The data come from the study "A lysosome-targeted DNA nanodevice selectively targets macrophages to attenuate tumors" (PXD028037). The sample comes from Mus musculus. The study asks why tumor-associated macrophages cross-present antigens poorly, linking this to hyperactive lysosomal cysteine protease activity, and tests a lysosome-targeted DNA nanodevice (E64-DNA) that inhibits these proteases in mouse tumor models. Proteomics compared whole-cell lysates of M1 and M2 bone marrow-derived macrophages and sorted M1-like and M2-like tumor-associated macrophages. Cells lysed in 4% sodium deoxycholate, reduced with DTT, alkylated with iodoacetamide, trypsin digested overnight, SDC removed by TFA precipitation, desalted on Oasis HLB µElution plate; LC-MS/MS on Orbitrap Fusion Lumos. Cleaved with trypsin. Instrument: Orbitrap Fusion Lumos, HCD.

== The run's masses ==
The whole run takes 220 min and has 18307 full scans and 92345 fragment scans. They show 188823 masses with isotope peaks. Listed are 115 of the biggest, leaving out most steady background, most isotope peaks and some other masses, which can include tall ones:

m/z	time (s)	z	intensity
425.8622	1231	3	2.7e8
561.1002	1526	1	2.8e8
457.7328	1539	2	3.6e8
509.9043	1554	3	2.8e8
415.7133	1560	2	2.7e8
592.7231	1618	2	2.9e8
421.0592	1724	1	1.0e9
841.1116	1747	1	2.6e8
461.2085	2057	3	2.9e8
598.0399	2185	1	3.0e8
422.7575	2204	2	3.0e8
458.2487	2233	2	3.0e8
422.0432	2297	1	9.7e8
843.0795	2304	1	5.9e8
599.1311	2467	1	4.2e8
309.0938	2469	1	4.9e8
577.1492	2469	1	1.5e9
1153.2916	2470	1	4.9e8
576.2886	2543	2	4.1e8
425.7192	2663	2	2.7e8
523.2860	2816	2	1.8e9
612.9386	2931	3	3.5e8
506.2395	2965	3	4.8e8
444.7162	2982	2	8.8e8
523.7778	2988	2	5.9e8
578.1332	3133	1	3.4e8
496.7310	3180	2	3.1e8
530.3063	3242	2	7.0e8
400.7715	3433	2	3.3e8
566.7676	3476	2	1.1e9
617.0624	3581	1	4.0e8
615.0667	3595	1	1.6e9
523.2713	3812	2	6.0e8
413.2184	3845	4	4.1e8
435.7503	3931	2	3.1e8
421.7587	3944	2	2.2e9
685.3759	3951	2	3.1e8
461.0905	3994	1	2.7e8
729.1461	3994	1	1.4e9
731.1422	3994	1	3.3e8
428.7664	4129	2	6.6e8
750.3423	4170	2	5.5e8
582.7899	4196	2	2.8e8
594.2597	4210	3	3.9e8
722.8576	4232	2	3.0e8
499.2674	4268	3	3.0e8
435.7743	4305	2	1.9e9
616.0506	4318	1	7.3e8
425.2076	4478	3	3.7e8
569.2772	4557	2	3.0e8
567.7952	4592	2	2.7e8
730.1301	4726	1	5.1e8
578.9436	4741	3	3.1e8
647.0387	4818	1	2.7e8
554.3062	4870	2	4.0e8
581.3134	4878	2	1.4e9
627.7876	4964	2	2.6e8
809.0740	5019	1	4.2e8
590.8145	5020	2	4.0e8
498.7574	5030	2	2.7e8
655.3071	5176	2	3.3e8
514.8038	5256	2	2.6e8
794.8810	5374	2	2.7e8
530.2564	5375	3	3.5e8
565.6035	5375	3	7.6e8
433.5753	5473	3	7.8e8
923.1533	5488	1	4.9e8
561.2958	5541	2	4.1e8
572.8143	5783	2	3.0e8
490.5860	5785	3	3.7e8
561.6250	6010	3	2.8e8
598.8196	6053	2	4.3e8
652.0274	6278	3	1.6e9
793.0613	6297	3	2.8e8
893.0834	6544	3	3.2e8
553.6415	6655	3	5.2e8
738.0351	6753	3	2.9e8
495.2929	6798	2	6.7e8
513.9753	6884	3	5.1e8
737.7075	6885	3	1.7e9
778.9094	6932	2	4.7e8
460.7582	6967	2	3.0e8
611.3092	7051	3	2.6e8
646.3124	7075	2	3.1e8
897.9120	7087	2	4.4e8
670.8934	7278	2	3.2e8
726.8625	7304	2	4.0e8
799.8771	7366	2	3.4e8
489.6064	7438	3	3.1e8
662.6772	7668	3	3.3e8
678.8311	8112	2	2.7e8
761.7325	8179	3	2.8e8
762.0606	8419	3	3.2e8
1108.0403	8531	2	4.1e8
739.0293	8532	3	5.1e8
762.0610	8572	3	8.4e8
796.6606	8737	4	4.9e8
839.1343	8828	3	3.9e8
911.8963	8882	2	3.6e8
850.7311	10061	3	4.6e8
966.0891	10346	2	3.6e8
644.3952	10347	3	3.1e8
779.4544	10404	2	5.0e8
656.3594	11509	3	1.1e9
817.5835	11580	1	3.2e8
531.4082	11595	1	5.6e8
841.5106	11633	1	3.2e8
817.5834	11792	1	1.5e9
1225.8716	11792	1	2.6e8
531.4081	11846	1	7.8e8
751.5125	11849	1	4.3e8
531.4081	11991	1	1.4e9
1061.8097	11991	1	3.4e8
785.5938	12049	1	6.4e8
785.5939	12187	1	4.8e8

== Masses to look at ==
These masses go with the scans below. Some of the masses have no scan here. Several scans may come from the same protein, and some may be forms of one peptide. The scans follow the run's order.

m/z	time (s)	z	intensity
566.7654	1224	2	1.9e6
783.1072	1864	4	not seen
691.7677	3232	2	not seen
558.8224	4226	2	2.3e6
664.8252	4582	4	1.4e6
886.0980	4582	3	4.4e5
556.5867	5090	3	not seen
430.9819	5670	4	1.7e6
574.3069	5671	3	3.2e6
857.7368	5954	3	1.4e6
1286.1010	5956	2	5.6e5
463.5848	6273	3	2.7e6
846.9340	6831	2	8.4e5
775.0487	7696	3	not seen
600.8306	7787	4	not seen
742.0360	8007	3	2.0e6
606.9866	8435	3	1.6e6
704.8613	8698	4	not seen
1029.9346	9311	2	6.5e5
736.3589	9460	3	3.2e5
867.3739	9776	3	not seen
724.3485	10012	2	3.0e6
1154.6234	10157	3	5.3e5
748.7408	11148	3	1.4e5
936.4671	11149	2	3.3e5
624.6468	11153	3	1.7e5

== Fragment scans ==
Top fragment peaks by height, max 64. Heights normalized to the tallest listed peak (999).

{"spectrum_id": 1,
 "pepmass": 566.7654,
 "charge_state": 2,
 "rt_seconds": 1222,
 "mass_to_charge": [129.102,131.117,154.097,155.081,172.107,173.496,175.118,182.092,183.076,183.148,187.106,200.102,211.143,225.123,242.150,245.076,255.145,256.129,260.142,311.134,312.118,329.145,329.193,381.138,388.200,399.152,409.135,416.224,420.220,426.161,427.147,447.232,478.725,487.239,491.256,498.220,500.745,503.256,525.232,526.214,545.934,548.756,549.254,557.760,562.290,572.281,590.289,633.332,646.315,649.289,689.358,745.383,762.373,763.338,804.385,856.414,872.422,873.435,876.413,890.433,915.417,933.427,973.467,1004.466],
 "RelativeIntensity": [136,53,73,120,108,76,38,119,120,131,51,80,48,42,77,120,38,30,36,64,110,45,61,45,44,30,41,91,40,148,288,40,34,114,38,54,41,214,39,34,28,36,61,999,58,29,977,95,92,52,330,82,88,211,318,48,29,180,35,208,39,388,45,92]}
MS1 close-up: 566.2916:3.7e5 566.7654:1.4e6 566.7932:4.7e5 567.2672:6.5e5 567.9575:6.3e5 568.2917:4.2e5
Proposed peptide: QAEDVSSSGPR
Match probability: 0.99
Lower-ranked matches: none
Source protein: FK506-binding protein 15 (Fkbp15, Q6P9Q6)
Fragment ions: y1 +R at 175.118, y3 +GP at 329.193, y4 +S at 416.224, y5 +S at 503.256, y6 +S at 590.289, y7 +V at 689.358, y8 +D at 804.385, y9 +E at 933.427, y10 +A at 1004.466, b2 +QA at 200.102, b3 +E at 329.145, y2-NH3 at 255.145, y6-H2O at 572.281, y9-H2O at 915.417, b2-H2O at 182.092, b2-NH3 at 183.076, b3-H2O at 311.134, b3-NH3 at 312.118, b4-H2O at 426.161, b4-NH3 at 427.147, b5-H2O at 525.232, b5-NH3 at 526.214, a2 at 172.107, parent-H2O 2+ at 557.760, int GP at 155.081, int VS at 187.106, int ED at 245.076
Apparently also in the isolation window: LQQEAAATGSR, charge 2, m/z 566.29; its peaks: b2 at 242.150, y4 at 420.220, y5 at 491.256, y6 at 562.290, y7 at 633.332, y8 at 762.373, y9 at 890.433

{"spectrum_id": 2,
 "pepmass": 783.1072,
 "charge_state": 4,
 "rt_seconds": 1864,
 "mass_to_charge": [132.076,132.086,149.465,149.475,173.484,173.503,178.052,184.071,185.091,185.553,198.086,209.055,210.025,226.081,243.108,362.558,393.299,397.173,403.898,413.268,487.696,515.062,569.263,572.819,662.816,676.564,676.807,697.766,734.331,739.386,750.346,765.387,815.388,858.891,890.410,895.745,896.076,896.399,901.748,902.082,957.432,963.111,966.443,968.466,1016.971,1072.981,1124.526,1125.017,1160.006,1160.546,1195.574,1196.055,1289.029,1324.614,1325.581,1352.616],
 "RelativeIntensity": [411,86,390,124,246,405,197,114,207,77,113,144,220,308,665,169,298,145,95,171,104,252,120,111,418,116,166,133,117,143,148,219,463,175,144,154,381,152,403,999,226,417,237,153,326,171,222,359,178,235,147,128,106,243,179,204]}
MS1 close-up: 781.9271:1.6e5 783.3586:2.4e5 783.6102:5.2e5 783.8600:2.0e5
Proposed peptide: NQPSPDTAASQTQSSPAHPSATPHGQESGEK
Match probability: 0.90
Lower-ranked matches: none
Source protein: Major facilitator superfamily domain-containing protein 6 (Mfsd6, D3Z183)
Fragment ions: y7 at 734.331, y13 at 1324.614, y13 2+ at 662.816, y16 2+ +PAH at 815.388, y17 2+ +S at 858.891, y19 2+ +QS at 966.443, y20 2+ +T at 1016.971, y22 2+ +SQ at 1124.526, y24 2+ +AA at 1195.574, y27 3+ +PDT at 901.748, y29 3+ +PS at 963.111, b2 +NQ at 243.108, y19-H2O 2+ at 957.432, b2-NH3 at 226.081, b22-NH3 2+ at 1072.981, int PSPD at 397.173, y27 3+ iso1 at 902.082

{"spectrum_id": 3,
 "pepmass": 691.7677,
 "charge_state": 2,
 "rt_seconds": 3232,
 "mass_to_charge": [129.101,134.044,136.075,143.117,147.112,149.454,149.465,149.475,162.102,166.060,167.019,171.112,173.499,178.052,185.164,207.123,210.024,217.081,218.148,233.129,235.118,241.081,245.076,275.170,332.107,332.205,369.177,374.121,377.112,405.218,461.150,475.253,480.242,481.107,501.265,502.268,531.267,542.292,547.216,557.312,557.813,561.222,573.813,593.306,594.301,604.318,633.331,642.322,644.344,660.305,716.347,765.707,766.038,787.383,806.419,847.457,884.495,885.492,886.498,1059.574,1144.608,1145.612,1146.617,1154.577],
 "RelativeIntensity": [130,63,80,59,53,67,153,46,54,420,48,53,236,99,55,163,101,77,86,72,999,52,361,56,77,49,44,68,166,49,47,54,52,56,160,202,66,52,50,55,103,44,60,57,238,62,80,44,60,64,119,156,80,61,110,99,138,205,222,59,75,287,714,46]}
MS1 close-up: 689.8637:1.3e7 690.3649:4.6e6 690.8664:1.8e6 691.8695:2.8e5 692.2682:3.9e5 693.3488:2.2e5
Proposed peptide: AVTC(+57.02)DISEDEED
Match probability: 0.90
Lower-ranked matches: none
Source protein: Choline-phosphate cytidylyltransferase A (Pcyt1a, P49586)
Fragment ions: y1 +D at 134.044, b2 +AV at 171.112, b5 +TC(+57.02)D at 547.216, b6 +I at 660.305, y2-H2O at 245.076, y3-H2O at 374.121, a2 at 143.117

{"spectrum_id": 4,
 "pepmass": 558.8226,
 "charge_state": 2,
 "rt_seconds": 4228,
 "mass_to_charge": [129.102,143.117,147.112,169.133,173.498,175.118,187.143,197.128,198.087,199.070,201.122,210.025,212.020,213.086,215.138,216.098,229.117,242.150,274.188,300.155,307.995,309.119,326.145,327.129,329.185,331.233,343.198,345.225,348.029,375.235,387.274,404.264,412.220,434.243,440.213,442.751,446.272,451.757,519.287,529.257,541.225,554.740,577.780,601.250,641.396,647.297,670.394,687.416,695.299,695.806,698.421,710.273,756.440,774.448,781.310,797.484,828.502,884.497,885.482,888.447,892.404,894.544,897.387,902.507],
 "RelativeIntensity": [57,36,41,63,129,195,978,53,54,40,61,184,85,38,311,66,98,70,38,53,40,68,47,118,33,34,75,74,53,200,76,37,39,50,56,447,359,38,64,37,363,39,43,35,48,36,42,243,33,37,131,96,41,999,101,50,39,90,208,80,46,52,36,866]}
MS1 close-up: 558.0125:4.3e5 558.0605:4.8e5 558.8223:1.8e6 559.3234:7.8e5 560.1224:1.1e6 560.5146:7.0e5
Proposed peptide: TLQSQLATVR
Match probability: 0.99
Lower-ranked matches: none
Source protein: Coiled-coil and C2 domain-containing protein 1B (Cc2d1b, Q8BRN9)
Fragment ions: y1 +R at 175.118, y2 +V at 274.188, y3 +T at 375.235, y4 +A at 446.272, y6 +QL at 687.416, y7 +S at 774.448, y8 +Q at 902.507, y8 2+ at 451.757, b2 +TL at 215.138, b3 +Q at 343.198, y6-NH3 at 670.394, y7-H2O at 756.440, y8-H2O at 884.497, y8-NH3 at 885.482, y8-H2O 2+ at 442.751, b2-H2O at 197.128, b4-H2O at 412.220, a2 at 187.143, int QS-H2O at 198.087, int TV at 201.122, int QS at 216.098, int LQ at 242.150

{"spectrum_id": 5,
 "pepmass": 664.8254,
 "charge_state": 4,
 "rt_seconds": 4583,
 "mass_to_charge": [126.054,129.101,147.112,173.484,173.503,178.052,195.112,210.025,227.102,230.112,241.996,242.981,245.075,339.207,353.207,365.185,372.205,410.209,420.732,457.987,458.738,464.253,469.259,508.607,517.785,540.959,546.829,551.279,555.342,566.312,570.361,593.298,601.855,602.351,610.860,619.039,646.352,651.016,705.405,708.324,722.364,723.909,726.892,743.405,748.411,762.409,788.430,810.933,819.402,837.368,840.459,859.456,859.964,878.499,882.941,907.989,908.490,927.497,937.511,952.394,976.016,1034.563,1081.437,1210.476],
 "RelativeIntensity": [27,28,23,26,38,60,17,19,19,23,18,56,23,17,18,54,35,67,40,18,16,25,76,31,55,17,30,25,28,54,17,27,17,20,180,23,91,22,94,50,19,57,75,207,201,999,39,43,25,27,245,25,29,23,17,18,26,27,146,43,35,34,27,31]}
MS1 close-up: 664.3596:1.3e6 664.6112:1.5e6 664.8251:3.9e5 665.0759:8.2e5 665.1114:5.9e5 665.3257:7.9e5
Proposed peptide: GATLKVPRPTAQPEEEDEDEVSMK
Match probability: 0.99
Lower-ranked matches: none
Source protein: FK506-binding protein 15 (Fkbp15, Q6P9Q6)
Fragment ions: y1 +K at 147.112, y3 +SM at 365.185, y4 +V at 464.253, y5 +E at 593.298, y6 +D at 708.324, y7 +E at 837.368, y8 +D at 952.394, y9 +E at 1081.437, y10 +E at 1210.476, b3 +GAT at 230.112, b6 +LKV at 570.361, b11 2+ at 546.829, b12 2+ +Q at 610.860, b14 2+ +PE at 723.909, b15 2+ +E at 788.430, y1-H2O at 129.101, b12-H2O 2+ at 601.855, b12-NH3 2+ at 602.351
Apparently also in the isolation window: SGPRPPLPPDRPGAGAPPPPPPSTSVR, charge 4, m/z 664.36; its peaks: y6 at 646.352, b7 at 705.405, y7 at 743.405, y8 at 840.459, y9 at 937.511, y10 at 1034.563

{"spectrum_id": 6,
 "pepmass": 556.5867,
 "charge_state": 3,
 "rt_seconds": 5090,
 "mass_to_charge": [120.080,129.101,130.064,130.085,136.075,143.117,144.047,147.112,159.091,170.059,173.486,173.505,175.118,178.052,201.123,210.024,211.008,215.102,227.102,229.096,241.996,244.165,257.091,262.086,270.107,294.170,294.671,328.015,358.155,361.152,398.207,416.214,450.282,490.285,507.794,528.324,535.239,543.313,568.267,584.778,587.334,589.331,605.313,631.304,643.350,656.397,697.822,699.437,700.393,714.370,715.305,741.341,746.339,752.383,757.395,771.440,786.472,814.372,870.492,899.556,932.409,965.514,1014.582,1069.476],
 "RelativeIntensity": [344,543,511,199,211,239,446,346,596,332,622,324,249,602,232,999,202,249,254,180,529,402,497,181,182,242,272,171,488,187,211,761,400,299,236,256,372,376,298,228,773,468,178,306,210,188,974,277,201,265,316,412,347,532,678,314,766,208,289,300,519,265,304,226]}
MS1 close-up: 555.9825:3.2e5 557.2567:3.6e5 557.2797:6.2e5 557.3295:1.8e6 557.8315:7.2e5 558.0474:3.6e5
Proposed peptide: WSPEVHWDSQPGDK
Match probability: 0.99
Lower-ranked matches: none
Source protein: Interleukin-3 receptor class 2 subunit beta (Csf2rb2, P26954) (or a close relative)
Fragment ions: y1 +K at 147.112, y4 +PGD at 416.214, y6 +SQ at 631.304, y7 +D at 746.339, y8 +W at 932.409, y9 +H at 1069.476, y9 2+ at 535.239, y10 2+ +V at 584.778, y12 2+ +PE at 697.822, y13 2+ +S at 741.341, y1-H2O at 129.101, y1-NH3 at 130.085, y4-H2O at 398.207, int PGD at 270.107, W immonium at 159.091
Apparently also in the isolation window: HWPFM(+15.99)VVNDAGRPK, charge 3, m/z 557.28; its peaks: y2 at 244.165, y5 at 528.324, b4 at 568.267, y6 at 643.350, b5 at 715.305, y7 at 757.395, b6 at 814.372

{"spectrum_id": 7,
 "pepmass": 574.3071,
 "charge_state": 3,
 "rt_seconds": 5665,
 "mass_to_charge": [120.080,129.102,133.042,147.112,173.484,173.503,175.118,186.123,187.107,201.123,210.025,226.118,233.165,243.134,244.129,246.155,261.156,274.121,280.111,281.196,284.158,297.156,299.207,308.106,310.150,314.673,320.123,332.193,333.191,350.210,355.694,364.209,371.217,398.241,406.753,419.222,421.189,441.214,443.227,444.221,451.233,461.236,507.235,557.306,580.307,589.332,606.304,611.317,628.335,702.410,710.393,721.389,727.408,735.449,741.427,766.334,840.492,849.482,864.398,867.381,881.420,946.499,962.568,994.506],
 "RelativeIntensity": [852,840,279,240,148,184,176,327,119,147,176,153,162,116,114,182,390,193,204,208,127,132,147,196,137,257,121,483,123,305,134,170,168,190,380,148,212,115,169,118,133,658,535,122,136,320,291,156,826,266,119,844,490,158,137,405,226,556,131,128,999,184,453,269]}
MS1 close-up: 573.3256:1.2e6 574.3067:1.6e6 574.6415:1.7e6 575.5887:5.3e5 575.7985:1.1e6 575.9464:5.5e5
Proposed peptide: KKQQDVLC(+57.02)FLEANK
Match probability: 0.99
Lower-ranked matches: none
Source protein: Adapter Sh3bgrl (Sh3bgrl, Q9JJU8)
Fragment ions: y1 +K at 147.112, y2 +N at 261.156, y3 +A at 332.193, y4 +E at 461.236, y6 +FL at 721.389, y7 +C(+57.02) at 881.420, y7 2+ at 441.214, y8 +L at 994.506, b2 2+ +KK at 129.102, b5 +QQD at 628.335, b5 2+ at 314.673, b6 +V at 727.408, b6 2+ at 364.209, b7 +L at 840.492, y2-NH3 at 244.129, y4-H2O at 443.227, y7-NH3 at 864.398, b5-NH3 at 611.317, b6-NH3 at 710.393, b6-NH3 2+ at 355.694, int LE at 243.134, int LC(+57.02) at 274.121, int C(+57.02)F-CO at 280.111, int C(+57.02)F at 308.106, int LC(+57.02)F at 421.189, F immonium at 120.080, C(cam) immonium at 133.042

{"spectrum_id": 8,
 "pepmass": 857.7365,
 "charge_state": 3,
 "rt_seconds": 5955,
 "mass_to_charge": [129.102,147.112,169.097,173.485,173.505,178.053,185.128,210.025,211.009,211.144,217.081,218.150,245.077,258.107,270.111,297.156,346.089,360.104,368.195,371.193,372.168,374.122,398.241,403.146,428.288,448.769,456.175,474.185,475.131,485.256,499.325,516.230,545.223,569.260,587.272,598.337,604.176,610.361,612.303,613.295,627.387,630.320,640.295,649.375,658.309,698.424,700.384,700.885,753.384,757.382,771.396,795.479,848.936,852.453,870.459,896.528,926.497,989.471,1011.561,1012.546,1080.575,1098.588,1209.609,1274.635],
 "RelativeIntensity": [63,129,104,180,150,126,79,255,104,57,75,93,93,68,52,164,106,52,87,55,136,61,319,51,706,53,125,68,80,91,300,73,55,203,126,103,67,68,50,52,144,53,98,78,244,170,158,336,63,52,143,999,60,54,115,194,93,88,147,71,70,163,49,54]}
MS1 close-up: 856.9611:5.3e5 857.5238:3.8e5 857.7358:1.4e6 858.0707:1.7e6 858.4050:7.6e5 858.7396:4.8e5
Proposed peptide: LASEDAALVDDDEESDTPAQAPLAK
Match probability: 0.99
Lower-ranked matches: none
Source protein: Coiled-coil and C2 domain-containing protein 1B (Cc2d1b, Q8BRN9)
Fragment ions: y1 +K at 147.112, y2 +A at 218.150, y4 +PL at 428.288, y5 +A at 499.325, y6 +Q at 627.387, y7 +A at 698.424, y8 +P at 795.479, y8 2+ at 398.241, y9 +T at 896.528, y9 2+ at 448.769, y10 +D at 1011.561, y11 +S at 1098.588, b2 +LA at 185.128, b5 +SED at 516.230, b6 +A at 587.272, b7 +A at 658.309, b8 +L at 771.396, b9 +V at 870.459, y1-H2O at 129.102, y6-NH3 at 610.361, y11-H2O at 1080.575, y12-H2O at 1209.609, b6-H2O at 569.260, b7-H2O at 640.295, b8-H2O at 753.384, b9-H2O at 852.453, int PA at 169.097, int PL at 211.144, int SE at 217.081, int ED at 245.077, int PAQ at 297.156, int DDD at 346.089, int DDE at 360.104, int PAQA at 368.195, int DAAL at 371.193, int DEE at 374.122, int ASED at 403.146, int DDDE at 475.131

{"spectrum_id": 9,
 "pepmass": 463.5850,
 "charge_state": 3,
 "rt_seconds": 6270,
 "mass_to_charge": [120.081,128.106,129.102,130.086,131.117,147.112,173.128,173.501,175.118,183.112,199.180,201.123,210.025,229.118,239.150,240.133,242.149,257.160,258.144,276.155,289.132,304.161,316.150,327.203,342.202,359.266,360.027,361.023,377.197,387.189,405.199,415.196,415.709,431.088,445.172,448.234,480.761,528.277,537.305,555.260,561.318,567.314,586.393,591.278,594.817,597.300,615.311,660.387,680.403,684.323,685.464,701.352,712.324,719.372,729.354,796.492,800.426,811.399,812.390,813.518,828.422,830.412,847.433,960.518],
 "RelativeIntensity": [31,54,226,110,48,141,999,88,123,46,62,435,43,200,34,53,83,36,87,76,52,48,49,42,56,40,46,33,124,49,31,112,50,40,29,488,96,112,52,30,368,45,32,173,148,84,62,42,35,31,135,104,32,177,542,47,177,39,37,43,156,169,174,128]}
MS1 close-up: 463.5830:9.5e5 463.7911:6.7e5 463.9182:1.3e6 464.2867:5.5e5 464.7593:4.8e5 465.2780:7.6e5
Proposed peptide: SIDLIQKWEEK
Match probability: 0.99
Lower-ranked matches: none
Source protein: Choline-phosphate cytidylyltransferase A (Pcyt1a, P49586)
Fragment ions: y1 +K at 147.112, y2 +E at 276.155, y3 +E at 405.199, y4 +W at 591.278, y5 +K at 719.372, y6 +Q at 847.433, y7 +I at 960.518, y7 2+ at 480.761, y8 2+ +L at 537.305, y9 2+ +D at 594.817, b2 +SI at 201.123, b3 +D at 316.150, y1-H2O at 129.102, y1-NH3 at 130.086, y2-H2O at 258.144, y3-H2O at 387.189, y6-NH3 at 830.412, y6-NH3 2+ at 415.709, b2-H2O at 183.112, a2 at 173.128, int ID at 229.118, int IQ at 242.149, int QK at 257.160, int IDL at 342.202, int WEE at 445.172

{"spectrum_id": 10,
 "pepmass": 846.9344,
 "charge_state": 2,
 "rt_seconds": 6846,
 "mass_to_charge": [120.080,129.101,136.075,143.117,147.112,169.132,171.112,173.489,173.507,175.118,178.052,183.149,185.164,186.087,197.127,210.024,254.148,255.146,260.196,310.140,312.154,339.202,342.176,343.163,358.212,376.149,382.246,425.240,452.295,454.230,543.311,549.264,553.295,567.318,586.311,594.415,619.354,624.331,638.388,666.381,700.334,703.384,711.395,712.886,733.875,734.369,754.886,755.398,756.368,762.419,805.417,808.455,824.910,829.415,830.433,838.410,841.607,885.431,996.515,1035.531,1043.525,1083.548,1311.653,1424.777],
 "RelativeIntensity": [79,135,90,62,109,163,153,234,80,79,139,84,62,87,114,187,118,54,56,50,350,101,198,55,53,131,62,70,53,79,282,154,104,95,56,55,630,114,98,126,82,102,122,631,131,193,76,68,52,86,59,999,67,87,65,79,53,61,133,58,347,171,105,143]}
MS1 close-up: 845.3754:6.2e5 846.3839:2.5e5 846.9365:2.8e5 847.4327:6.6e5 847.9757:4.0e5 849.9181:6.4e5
Proposed peptide: GQPVDLSGMPPAPADLK
Match probability: 0.99
Lower-ranked matches: none
Source protein: Coiled-coil and C2 domain-containing protein 1B (Cc2d1b, Q8BRN9)
Fragment ions: y1 +K at 147.112, y2 +L at 260.196, y5 +PAD at 543.311, y7 +PA at 711.395, y8 +P at 808.455, y10 +GM at 996.515, y11 +S at 1083.548, y13 +DL at 1311.653, b2 +GQ at 186.087, y1-H2O at 129.101, a3 at 255.146, parent-NH3 2+ at 838.410, int PVD at 312.154, int PVDL at 425.240, int PPAPAD at 549.264

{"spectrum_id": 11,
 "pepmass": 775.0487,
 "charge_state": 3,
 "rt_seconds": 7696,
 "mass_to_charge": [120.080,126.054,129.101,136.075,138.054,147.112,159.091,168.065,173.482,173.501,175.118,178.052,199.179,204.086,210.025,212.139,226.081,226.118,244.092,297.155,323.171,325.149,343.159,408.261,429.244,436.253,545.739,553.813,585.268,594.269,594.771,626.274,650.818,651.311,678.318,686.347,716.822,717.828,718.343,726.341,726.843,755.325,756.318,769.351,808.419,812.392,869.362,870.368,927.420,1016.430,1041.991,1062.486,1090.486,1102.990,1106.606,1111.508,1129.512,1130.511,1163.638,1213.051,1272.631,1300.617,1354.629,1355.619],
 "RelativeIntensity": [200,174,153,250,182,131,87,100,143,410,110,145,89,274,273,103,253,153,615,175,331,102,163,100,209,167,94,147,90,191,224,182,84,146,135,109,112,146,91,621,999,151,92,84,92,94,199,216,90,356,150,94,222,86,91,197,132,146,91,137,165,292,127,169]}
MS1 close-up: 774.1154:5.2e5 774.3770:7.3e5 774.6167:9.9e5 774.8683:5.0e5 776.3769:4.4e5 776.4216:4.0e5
Proposed peptide: RPSTGYPLPPQIFNEC(+57.02)QYR
Match probability: 0.90
Lower-ranked matches: none
Source protein: Adapter Sh3bgrl (Sh3bgrl, Q9JJU8)
Fragment ions: y1 +R at 175.118, y4 +C(+57.02)QY at 626.274, y5 +E at 755.325, y6 +N at 869.362, y7 +F at 1016.430, y8 +I at 1129.512, y10 +PQ at 1354.629, y11 2+ +P at 726.341, y8-H2O at 1111.508, y11-NH3 2+ at 717.828, int PPQ at 323.171, F immonium at 120.080, Y immonium at 136.075, y11 2+ iso1 at 726.843, y6 iso1 at 870.368, y8 iso1 at 1130.511

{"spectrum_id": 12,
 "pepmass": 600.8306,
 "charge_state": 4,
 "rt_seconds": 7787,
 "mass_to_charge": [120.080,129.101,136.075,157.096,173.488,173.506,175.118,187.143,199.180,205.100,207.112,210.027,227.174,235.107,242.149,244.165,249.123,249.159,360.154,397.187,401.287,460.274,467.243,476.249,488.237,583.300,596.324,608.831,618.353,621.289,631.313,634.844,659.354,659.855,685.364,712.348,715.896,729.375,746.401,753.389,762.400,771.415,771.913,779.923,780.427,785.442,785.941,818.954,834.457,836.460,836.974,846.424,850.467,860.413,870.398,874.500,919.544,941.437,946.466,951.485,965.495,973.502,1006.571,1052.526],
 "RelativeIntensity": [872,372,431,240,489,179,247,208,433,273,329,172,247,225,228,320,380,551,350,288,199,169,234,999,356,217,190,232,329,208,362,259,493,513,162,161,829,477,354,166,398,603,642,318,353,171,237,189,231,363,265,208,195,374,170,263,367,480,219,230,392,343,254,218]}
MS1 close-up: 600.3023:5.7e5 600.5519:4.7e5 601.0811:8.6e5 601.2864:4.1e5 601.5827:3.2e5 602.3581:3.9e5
Proposed peptide: KETELQLQLTDNLKETDLLR
Match probability: 0.99
Lower-ranked matches: none
Source protein: FK506-binding protein 15 (Fkbp15, Q6P9Q6)
Fragment ions: y1 +R at 175.118, y3 +LL at 401.287, y6 +ETD at 746.401, y7 +K at 874.500, y10 2+ +DNL at 608.831, y11 2+ +T at 659.354, y12 2+ +L at 715.896, y13 2+ +Q at 779.923, y14 2+ +L at 836.460, b4 at 488.237, b6 +LQ at 729.375, y13-NH3 2+ at 771.415, b5-H2O at 583.300, b6-NH3 at 712.348, b14-H2O 2+ at 818.954, parent-H2O 4+ at 596.324, y11 2+ iso1 at 659.855, y13-NH3 2+ iso1 at 771.913, y13 2+ iso1 at 780.427

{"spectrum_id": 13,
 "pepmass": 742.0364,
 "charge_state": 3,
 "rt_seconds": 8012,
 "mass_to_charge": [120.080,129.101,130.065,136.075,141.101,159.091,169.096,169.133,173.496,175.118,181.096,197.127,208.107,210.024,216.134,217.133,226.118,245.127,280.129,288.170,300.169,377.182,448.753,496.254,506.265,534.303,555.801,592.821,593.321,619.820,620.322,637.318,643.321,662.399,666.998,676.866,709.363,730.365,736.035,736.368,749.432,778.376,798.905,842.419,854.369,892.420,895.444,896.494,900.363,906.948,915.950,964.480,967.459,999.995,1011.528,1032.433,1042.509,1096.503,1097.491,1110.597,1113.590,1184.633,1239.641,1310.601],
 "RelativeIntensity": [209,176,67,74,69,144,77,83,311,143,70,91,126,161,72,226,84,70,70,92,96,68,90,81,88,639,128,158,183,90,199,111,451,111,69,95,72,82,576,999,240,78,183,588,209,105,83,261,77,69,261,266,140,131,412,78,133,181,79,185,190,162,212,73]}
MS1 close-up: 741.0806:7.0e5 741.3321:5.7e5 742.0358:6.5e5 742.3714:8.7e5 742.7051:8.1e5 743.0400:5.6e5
Proposed peptide: QPAPFSDEIEVDFSKPYVR
Match probability: 0.99
Lower-ranked matches: none
Source protein: Choline-phosphate cytidylyltransferase A (Pcyt1a, P49586)
Fragment ions: y1 +R at 175.118, y4 +PYV at 534.303, y5 +K at 662.399, y6 +S at 749.432, y7 +F at 896.494, y7 2+ at 448.753, y8 +D at 1011.528, y8 2+ at 506.265, y9 +V at 1110.597, y9 2+ at 555.801, y10 +E at 1239.641, y10 2+ at 620.322, y11 2+ +I at 676.866, y13 2+ +DE at 798.905, y14 2+ +S at 842.419, y15 2+ +F at 915.950, y16 2+ +P at 964.480, y16 3+ at 643.321, y17 2+ +A at 999.995, y17 3+ at 666.998, b2 +QP at 226.118, y15-H2O 2+ at 906.948, b2-H2O at 208.107, b3-NH3 at 280.129, b4-NH3 at 377.182, b8-H2O at 854.369, b9-H2O at 967.459, b10-H2O at 1096.503, b10-NH3 at 1097.491, b12-H2O at 1310.601, parent-H2O 3+ at 736.035, parent-NH3 3+ at 736.368, int PA-CO at 141.101, int PA at 169.096, int SK at 216.134, int PF-CO at 217.133, int PF at 245.127, F immonium at 120.080, Y immonium at 136.075

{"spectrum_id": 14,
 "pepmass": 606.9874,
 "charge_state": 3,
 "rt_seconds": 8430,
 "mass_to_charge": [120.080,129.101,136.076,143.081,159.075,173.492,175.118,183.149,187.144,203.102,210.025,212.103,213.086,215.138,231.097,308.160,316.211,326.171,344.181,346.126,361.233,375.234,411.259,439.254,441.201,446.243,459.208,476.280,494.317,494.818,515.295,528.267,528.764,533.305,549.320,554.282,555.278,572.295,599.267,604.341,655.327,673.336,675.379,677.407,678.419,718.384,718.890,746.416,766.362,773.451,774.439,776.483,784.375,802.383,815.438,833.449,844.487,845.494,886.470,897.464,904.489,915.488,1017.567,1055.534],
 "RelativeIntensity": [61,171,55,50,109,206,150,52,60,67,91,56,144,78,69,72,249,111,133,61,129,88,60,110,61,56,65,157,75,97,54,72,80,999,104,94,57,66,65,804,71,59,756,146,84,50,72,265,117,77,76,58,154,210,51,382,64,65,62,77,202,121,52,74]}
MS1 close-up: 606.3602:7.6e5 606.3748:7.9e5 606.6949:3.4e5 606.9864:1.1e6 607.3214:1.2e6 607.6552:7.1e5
Proposed peptide: ETLLDTELASAAAGTSLR
Match probability: 0.99
Lower-ranked matches: none
Source protein: FK506-binding protein 15 (Fkbp15, Q6P9Q6)
Fragment ions: y1 +R at 175.118, y3 +SL at 375.234, y4 +T at 476.280, y5 +G at 533.305, y6 +A at 604.341, y7 +A at 675.379, y8 +A at 746.416, y9 +S at 833.449, y10 +A at 904.489, y11 +L at 1017.567, b2 +ET at 231.097, b3 +L at 344.181, b5 +LD at 572.295, b6 +T at 673.336, b7 +E at 802.383, y5-H2O at 515.295, y9-H2O at 815.438, y10-H2O at 886.470, b2-H2O at 213.086, b3-H2O at 326.171, b4-H2O at 439.254, b5-H2O at 554.282, b6-H2O at 655.327, b7-H2O at 784.375, b8-H2O at 897.464, b10-H2O at 1055.534, a2 at 203.102, int AA at 143.081, int AS at 159.075, int TL-CO at 187.144, int TL at 215.138, int DTE at 346.126, int LDTE at 459.208

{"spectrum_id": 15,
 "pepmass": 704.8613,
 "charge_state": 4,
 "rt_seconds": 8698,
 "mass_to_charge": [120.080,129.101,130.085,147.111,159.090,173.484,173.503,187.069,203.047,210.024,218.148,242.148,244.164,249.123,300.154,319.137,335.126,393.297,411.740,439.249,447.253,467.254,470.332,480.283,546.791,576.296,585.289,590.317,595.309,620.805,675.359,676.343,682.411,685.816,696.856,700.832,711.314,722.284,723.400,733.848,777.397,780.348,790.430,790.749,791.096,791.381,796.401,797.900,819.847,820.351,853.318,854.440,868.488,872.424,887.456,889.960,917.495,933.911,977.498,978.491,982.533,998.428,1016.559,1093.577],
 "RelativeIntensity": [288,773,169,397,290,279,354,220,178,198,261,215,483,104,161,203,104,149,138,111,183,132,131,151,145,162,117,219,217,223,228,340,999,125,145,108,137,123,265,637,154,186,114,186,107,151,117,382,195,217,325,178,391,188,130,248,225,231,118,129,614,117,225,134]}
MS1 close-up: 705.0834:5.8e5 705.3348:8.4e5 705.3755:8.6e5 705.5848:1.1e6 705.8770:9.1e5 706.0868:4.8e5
Proposed peptide: no confident match

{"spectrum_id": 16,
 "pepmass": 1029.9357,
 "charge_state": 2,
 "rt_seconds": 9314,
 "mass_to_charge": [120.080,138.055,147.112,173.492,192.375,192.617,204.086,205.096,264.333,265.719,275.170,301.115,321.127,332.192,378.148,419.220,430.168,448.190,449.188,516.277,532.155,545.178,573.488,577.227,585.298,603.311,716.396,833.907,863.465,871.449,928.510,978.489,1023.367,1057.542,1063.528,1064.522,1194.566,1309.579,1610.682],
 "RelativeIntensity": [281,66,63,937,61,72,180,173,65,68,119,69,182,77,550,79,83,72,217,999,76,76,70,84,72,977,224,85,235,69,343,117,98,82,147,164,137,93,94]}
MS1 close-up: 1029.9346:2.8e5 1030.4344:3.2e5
Proposed peptide: (+42.01)-MFGAGDEDDTDFLSPSGGAK
Match probability: 0.99
Lower-ranked matches: none
Source protein: FK506-binding protein 15 (Fkbp15, Q6P9Q6)
Fragment ions: y1 +K at 147.112, y3 +GA at 275.170, y4 +G at 332.192, y5 +S at 419.220, y6 +P at 516.277, y7 +S at 603.311, y8 +L at 716.396, y9 +F at 863.465, y10 +D at 978.489, y12 +DT at 1194.566, y13 +D at 1309.579, y16 +GDE at 1610.682, b2 +(+42.01)-MF at 321.127, b3 +G at 378.148, b4 +A at 449.188, y7-H2O at 585.298, int FG at 205.096, int GAGD at 301.115, F immonium at 120.080

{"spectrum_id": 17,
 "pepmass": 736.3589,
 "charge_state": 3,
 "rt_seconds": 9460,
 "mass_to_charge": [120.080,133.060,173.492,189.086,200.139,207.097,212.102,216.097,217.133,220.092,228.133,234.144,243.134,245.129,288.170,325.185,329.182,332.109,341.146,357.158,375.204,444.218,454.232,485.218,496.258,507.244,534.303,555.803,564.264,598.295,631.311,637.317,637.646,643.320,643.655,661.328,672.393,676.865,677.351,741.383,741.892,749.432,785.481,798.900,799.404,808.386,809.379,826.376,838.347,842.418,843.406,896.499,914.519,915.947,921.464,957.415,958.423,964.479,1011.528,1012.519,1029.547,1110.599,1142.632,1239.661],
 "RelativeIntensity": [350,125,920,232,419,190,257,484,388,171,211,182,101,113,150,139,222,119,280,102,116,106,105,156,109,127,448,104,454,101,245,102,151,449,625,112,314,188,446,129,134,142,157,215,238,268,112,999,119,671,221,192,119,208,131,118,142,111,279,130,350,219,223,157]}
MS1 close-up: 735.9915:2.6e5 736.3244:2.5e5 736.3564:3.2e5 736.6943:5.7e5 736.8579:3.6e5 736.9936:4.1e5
Against scan 13, this peptide measures about 17.03 Da lighter. Recurring here: that scan's y9, y9 2+, y11 2+, y13 2+, y14 2+, y15 2+, y16 2+ and y16 3+.
Proposed peptide: (-17.03)-QPAPFSDEIEVDFSKPYVR
Match probability: 0.99
Lower-ranked matches: none
Source protein: Choline-phosphate cytidylyltransferase A (Pcyt1a, P49586)
Fragment ions: y4 at 534.303, y6 +SK at 749.432, y7 +F at 896.499, y8 +D at 1011.528, y9 +V at 1110.599, y9 2+ at 555.803, y11 2+ +IE at 676.865, y12 2+ +E at 741.383, y13 2+ +D at 798.900, y14 2+ +S at 842.418, y15 2+ +F at 915.947, y16 2+ +P at 964.479, y16 3+ at 643.320, int SDE at 332.109, F immonium at 120.080, y16 3+ iso1 at 643.655, y12 2+ iso1 at 741.892, y13 2+ iso1 at 799.404

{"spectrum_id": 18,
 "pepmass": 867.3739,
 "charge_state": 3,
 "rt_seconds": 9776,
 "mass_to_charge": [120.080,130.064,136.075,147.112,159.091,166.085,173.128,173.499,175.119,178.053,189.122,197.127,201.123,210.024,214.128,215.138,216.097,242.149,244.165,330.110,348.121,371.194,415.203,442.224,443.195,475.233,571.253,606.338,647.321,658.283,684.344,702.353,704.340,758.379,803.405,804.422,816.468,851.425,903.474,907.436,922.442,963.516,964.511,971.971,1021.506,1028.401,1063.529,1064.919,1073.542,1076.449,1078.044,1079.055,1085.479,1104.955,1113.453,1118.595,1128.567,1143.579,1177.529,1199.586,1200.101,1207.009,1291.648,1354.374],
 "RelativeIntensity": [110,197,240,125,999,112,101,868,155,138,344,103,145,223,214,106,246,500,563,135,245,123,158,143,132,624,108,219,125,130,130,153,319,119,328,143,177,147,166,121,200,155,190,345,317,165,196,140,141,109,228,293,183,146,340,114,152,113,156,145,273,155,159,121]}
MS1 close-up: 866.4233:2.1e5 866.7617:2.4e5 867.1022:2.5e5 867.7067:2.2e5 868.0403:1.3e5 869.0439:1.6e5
Proposed peptide: GRPPPTPLFGDDDDDDDDDIGWLG
Match probability: 0.90
Lower-ranked matches: none
Source protein: FK506-binding protein 15 (Fkbp15, Q6P9Q6)
Fragment ions: y2 +LG at 189.122, b2 +GR at 214.128, b6 at 606.338, b8 +PL at 816.468, b19 2+ at 1028.401, b21 2+ +IG at 1113.453, F immonium at 120.080, W immonium at 159.091

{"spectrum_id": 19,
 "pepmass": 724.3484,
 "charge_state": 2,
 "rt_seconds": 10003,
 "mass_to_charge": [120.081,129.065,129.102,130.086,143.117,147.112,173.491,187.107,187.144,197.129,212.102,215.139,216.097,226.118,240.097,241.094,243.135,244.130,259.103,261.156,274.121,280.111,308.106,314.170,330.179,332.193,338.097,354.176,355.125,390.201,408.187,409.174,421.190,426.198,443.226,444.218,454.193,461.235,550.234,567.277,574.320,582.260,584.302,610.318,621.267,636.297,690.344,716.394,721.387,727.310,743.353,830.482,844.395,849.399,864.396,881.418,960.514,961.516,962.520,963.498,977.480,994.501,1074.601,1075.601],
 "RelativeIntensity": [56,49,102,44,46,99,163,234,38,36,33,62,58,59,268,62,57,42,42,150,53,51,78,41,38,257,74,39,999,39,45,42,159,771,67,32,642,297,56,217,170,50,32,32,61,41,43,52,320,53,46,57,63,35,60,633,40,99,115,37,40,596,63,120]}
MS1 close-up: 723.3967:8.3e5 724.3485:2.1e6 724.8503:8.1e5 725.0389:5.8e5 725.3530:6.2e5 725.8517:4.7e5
Against scan 7, the neutral mass is about 273.22 Da lighter. The peaks in common include scan 7's y1, y2, y3, y4, y6, y7 and y8. Shifted by that mass: that scan's b5 to 355.125 (b3 here), b6 to 454.193 (b4 here), b7 to 567.277 (b5 here).
Proposed peptide: (-17.03)-QQDVLC(+57.02)FLEANK
Match probability: 0.99
Lower-ranked matches: none
Source protein: Adapter Sh3bgrl (Sh3bgrl, Q9JJU8)
Fragment ions: y1 +K at 147.112, y2 +N at 261.156, y3 +A at 332.193, y4 +E at 461.235, y5 +L at 574.320, y6 +F at 721.387, y7 +C(+57.02) at 881.418, y8 +L at 994.501, b2 +(-17.03)-QQ at 240.097, b3 +D at 355.125, b4 +V at 454.193, b5 +L at 567.277, b6 +C(+57.02) at 727.310, y1-H2O at 129.102, y1-NH3 at 130.086, y2-NH3 at 244.130, y4-H2O at 443.226, y7-NH3 at 864.396, y8-NH3 at 977.480, b3-NH3 at 338.097, a2 at 212.102, a4 at 426.198, int LE-CO at 215.139, int LE at 243.135, int LC(+57.02) at 274.121, int C(+57.02)F-CO at 280.111, int C(+57.02)F at 308.106, int LEA at 314.170, int FLE at 390.201, int LC(+57.02)F at 421.190, int C(+57.02)FLE at 550.234, F immonium at 120.081

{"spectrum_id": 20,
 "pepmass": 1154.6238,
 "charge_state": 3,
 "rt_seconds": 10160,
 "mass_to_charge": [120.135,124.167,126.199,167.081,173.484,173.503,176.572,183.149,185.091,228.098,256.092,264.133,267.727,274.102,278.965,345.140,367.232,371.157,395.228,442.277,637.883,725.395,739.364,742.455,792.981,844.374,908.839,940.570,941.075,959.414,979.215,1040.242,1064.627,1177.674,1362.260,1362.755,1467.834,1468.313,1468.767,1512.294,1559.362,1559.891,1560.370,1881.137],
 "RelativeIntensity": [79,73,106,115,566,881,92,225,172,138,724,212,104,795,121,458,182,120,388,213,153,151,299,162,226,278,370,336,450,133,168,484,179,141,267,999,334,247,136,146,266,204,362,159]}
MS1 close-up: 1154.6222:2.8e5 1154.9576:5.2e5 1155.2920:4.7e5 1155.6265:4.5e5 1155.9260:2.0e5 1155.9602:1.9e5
Proposed peptide: DSAAPSPIPASDSLSADPVVTPLPLPLKPGEPGLR
Match probability: 0.60
Lower-ranked matches: none
Source protein: FK506-binding protein 15 (Fkbp15, Q6P9Q6), if the peptide is right
Fragment ions: y4 at 442.277, y7 +PGE at 725.395, y14 2+ at 742.455, y15 2+ +T at 792.981, y18 2+ +PVV at 940.570, y27 2+ at 1362.260, y31 2+ at 1559.362, b3 +DSA at 274.102, b4 +A at 345.140, b8 at 739.364, b3-H2O at 256.092, int PASD at 371.157, int PSPI at 395.228, y18 2+ iso1 at 941.075

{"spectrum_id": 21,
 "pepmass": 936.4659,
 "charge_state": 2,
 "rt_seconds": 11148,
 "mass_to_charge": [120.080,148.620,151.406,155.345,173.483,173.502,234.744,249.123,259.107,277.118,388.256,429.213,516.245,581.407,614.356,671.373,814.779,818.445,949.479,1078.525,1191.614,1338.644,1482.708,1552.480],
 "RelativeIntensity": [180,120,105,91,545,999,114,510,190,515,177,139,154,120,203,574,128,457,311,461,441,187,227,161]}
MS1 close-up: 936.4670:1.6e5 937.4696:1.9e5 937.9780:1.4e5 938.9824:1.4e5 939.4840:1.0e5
Proposed peptide: EFIGSFLEMFGPEGALK
Match probability: 0.99
Lower-ranked matches: none
Source protein: Choline-phosphate cytidylyltransferase A (Pcyt1a, P49586)
Fragment ions: y4 at 388.256, y6 +PE at 614.356, y7 +G at 671.373, y8 +F at 818.445, y9 +M at 949.479, y10 +E at 1078.525, y11 +L at 1191.614, y14 +GSF at 1482.708, b2 +EF at 277.118, b2-H2O at 259.107, b4-H2O at 429.213, b5-H2O at 516.245, a2 at 249.123, F immonium at 120.080

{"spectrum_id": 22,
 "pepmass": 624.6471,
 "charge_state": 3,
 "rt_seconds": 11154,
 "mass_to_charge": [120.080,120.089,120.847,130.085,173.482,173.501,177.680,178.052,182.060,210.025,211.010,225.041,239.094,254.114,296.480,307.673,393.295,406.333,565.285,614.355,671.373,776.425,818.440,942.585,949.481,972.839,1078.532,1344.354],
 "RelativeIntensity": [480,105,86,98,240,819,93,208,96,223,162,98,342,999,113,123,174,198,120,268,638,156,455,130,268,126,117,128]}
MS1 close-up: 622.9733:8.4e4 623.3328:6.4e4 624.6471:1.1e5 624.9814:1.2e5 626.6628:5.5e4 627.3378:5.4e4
Same neutral mass as scan 21, at another charge and at about the same time. Recurring here: that scan's y6, y7, y8, y9 and y10.
Proposed peptide: EFIGSFLEMFGPEGALK
Match probability: 0.90
Lower-ranked matches: none
Source protein: Choline-phosphate cytidylyltransferase A (Pcyt1a, P49586)
Fragment ions: y6 at 614.355, y7 +G at 671.373, y8 +F at 818.440, y9 +M at 949.481, y10 +E at 1078.532, y1-NH3 at 130.085, F immonium at 120.080

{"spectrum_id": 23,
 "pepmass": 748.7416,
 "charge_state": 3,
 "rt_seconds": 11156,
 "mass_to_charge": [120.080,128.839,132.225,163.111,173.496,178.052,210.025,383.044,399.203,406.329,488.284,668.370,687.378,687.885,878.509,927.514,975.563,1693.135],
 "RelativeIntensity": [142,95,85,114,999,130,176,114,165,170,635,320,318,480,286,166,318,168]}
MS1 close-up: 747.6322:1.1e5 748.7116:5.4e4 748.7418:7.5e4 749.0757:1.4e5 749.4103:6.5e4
Proposed peptide: VDFAELPVPPGFPPIPGLEPR
Match probability: 0.60
Lower-ranked matches: none
Source protein: Coiled-coil and C2 domain-containing protein 1B (Cc2d1b, Q8BRN9), if the peptide is right
Fragment ions: y6 at 668.370, y8 +PI at 878.509, y9 +P at 975.563, y9 2+ at 488.284, y13 2+ at 687.378, int PPGF at 399.203, F immonium at 120.080, y13 2+ iso1 at 687.885

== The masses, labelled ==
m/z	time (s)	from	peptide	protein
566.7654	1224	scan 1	QAEDVSSSGPR	Fkbp15
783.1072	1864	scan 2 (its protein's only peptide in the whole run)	NQPSPDTAASQTQSSPAHPSATPHGQESGEK	Mfsd6 (rests on one peptide)
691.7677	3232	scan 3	AVTC(+57.02)DISEDEED	Pcyt1a
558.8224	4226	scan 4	TLQSQLATVR	Cc2d1b
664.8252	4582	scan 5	GATLKVPRPTAQPEEEDEDEVSMK	Fkbp15
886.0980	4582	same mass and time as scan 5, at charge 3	GATLKVPRPTAQPEEEDEDEVSMK	Fkbp15
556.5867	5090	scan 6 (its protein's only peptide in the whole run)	WSPEVHWDSQPGDK	Csf2rb2 (or a close relative) (rests on one peptide)
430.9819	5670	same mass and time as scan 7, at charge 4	KKQQDVLC(+57.02)FLEANK	Sh3bgrl
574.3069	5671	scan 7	KKQQDVLC(+57.02)FLEANK	Sh3bgrl
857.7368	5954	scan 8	LASEDAALVDDDEESDTPAQAPLAK	Cc2d1b
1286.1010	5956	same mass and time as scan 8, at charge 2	LASEDAALVDDDEESDTPAQAPLAK	Cc2d1b
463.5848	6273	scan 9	SIDLIQKWEEK	Pcyt1a
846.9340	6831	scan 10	GQPVDLSGMPPAPADLK	Cc2d1b
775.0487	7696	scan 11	RPSTGYPLPPQIFNEC(+57.02)QYR	Sh3bgrl
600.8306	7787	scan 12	KETELQLQLTDNLKETDLLR	Fkbp15
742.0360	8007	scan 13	QPAPFSDEIEVDFSKPYVR	Pcyt1a
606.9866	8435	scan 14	ETLLDTELASAAAGTSLR	Fkbp15
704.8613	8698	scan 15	unassigned	-
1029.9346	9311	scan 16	(+42.01)-MFGAGDEDDTDFLSPSGGAK	Fkbp15
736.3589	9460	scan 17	(-17.03)-QPAPFSDEIEVDFSKPYVR	Pcyt1a
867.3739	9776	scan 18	GRPPPTPLFGDDDDDDDDDIGWLG	Fkbp15
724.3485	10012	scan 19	(-17.03)-QQDVLC(+57.02)FLEANK	Sh3bgrl
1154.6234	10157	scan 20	DSAAPSPIPASDSLSADPVVTPLPLPLKPGEPGLR (uncertain)	Fkbp15, if the peptide is right
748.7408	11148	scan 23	VDFAELPVPPGFPPIPGLEPR (uncertain)	Cc2d1b, if the peptide is right
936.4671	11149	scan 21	EFIGSFLEMFGPEGALK	Pcyt1a
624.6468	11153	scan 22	EFIGSFLEMFGPEGALK	Pcyt1a

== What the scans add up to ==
- Scans 1, 5, 12, 14, 16 and 18: 6 peptides of FK506-binding protein 15 (Fkbp15, Q6P9Q6). These scans cover residues 1-20, 663-682, 1120-1148 and 1169-1216 of its 1216 residues. Scan 20 may belong here too.
- Scans 3, 9, 13, 17, 21 and 22: 4 peptides of Choline-phosphate cytidylyltransferase A (Pcyt1a, P49586). These scans cover residues 43-61, 271-281, 284-300 and 356-367 of its 367 residues.
- Scans 4, 8 and 10: 3 peptides of Coiled-coil and C2 domain-containing protein 1B (Cc2d1b, Q8BRN9). These scans cover residues 201-210, 323-339 and 470-494 of its 848 residues. Scan 23 may belong here too.
- Scans 7, 11 and 19: 3 peptides of Adapter Sh3bgrl (Sh3bgrl, Q9JJU8). These scans cover residues 18-31 and 58-76 of its 114 residues.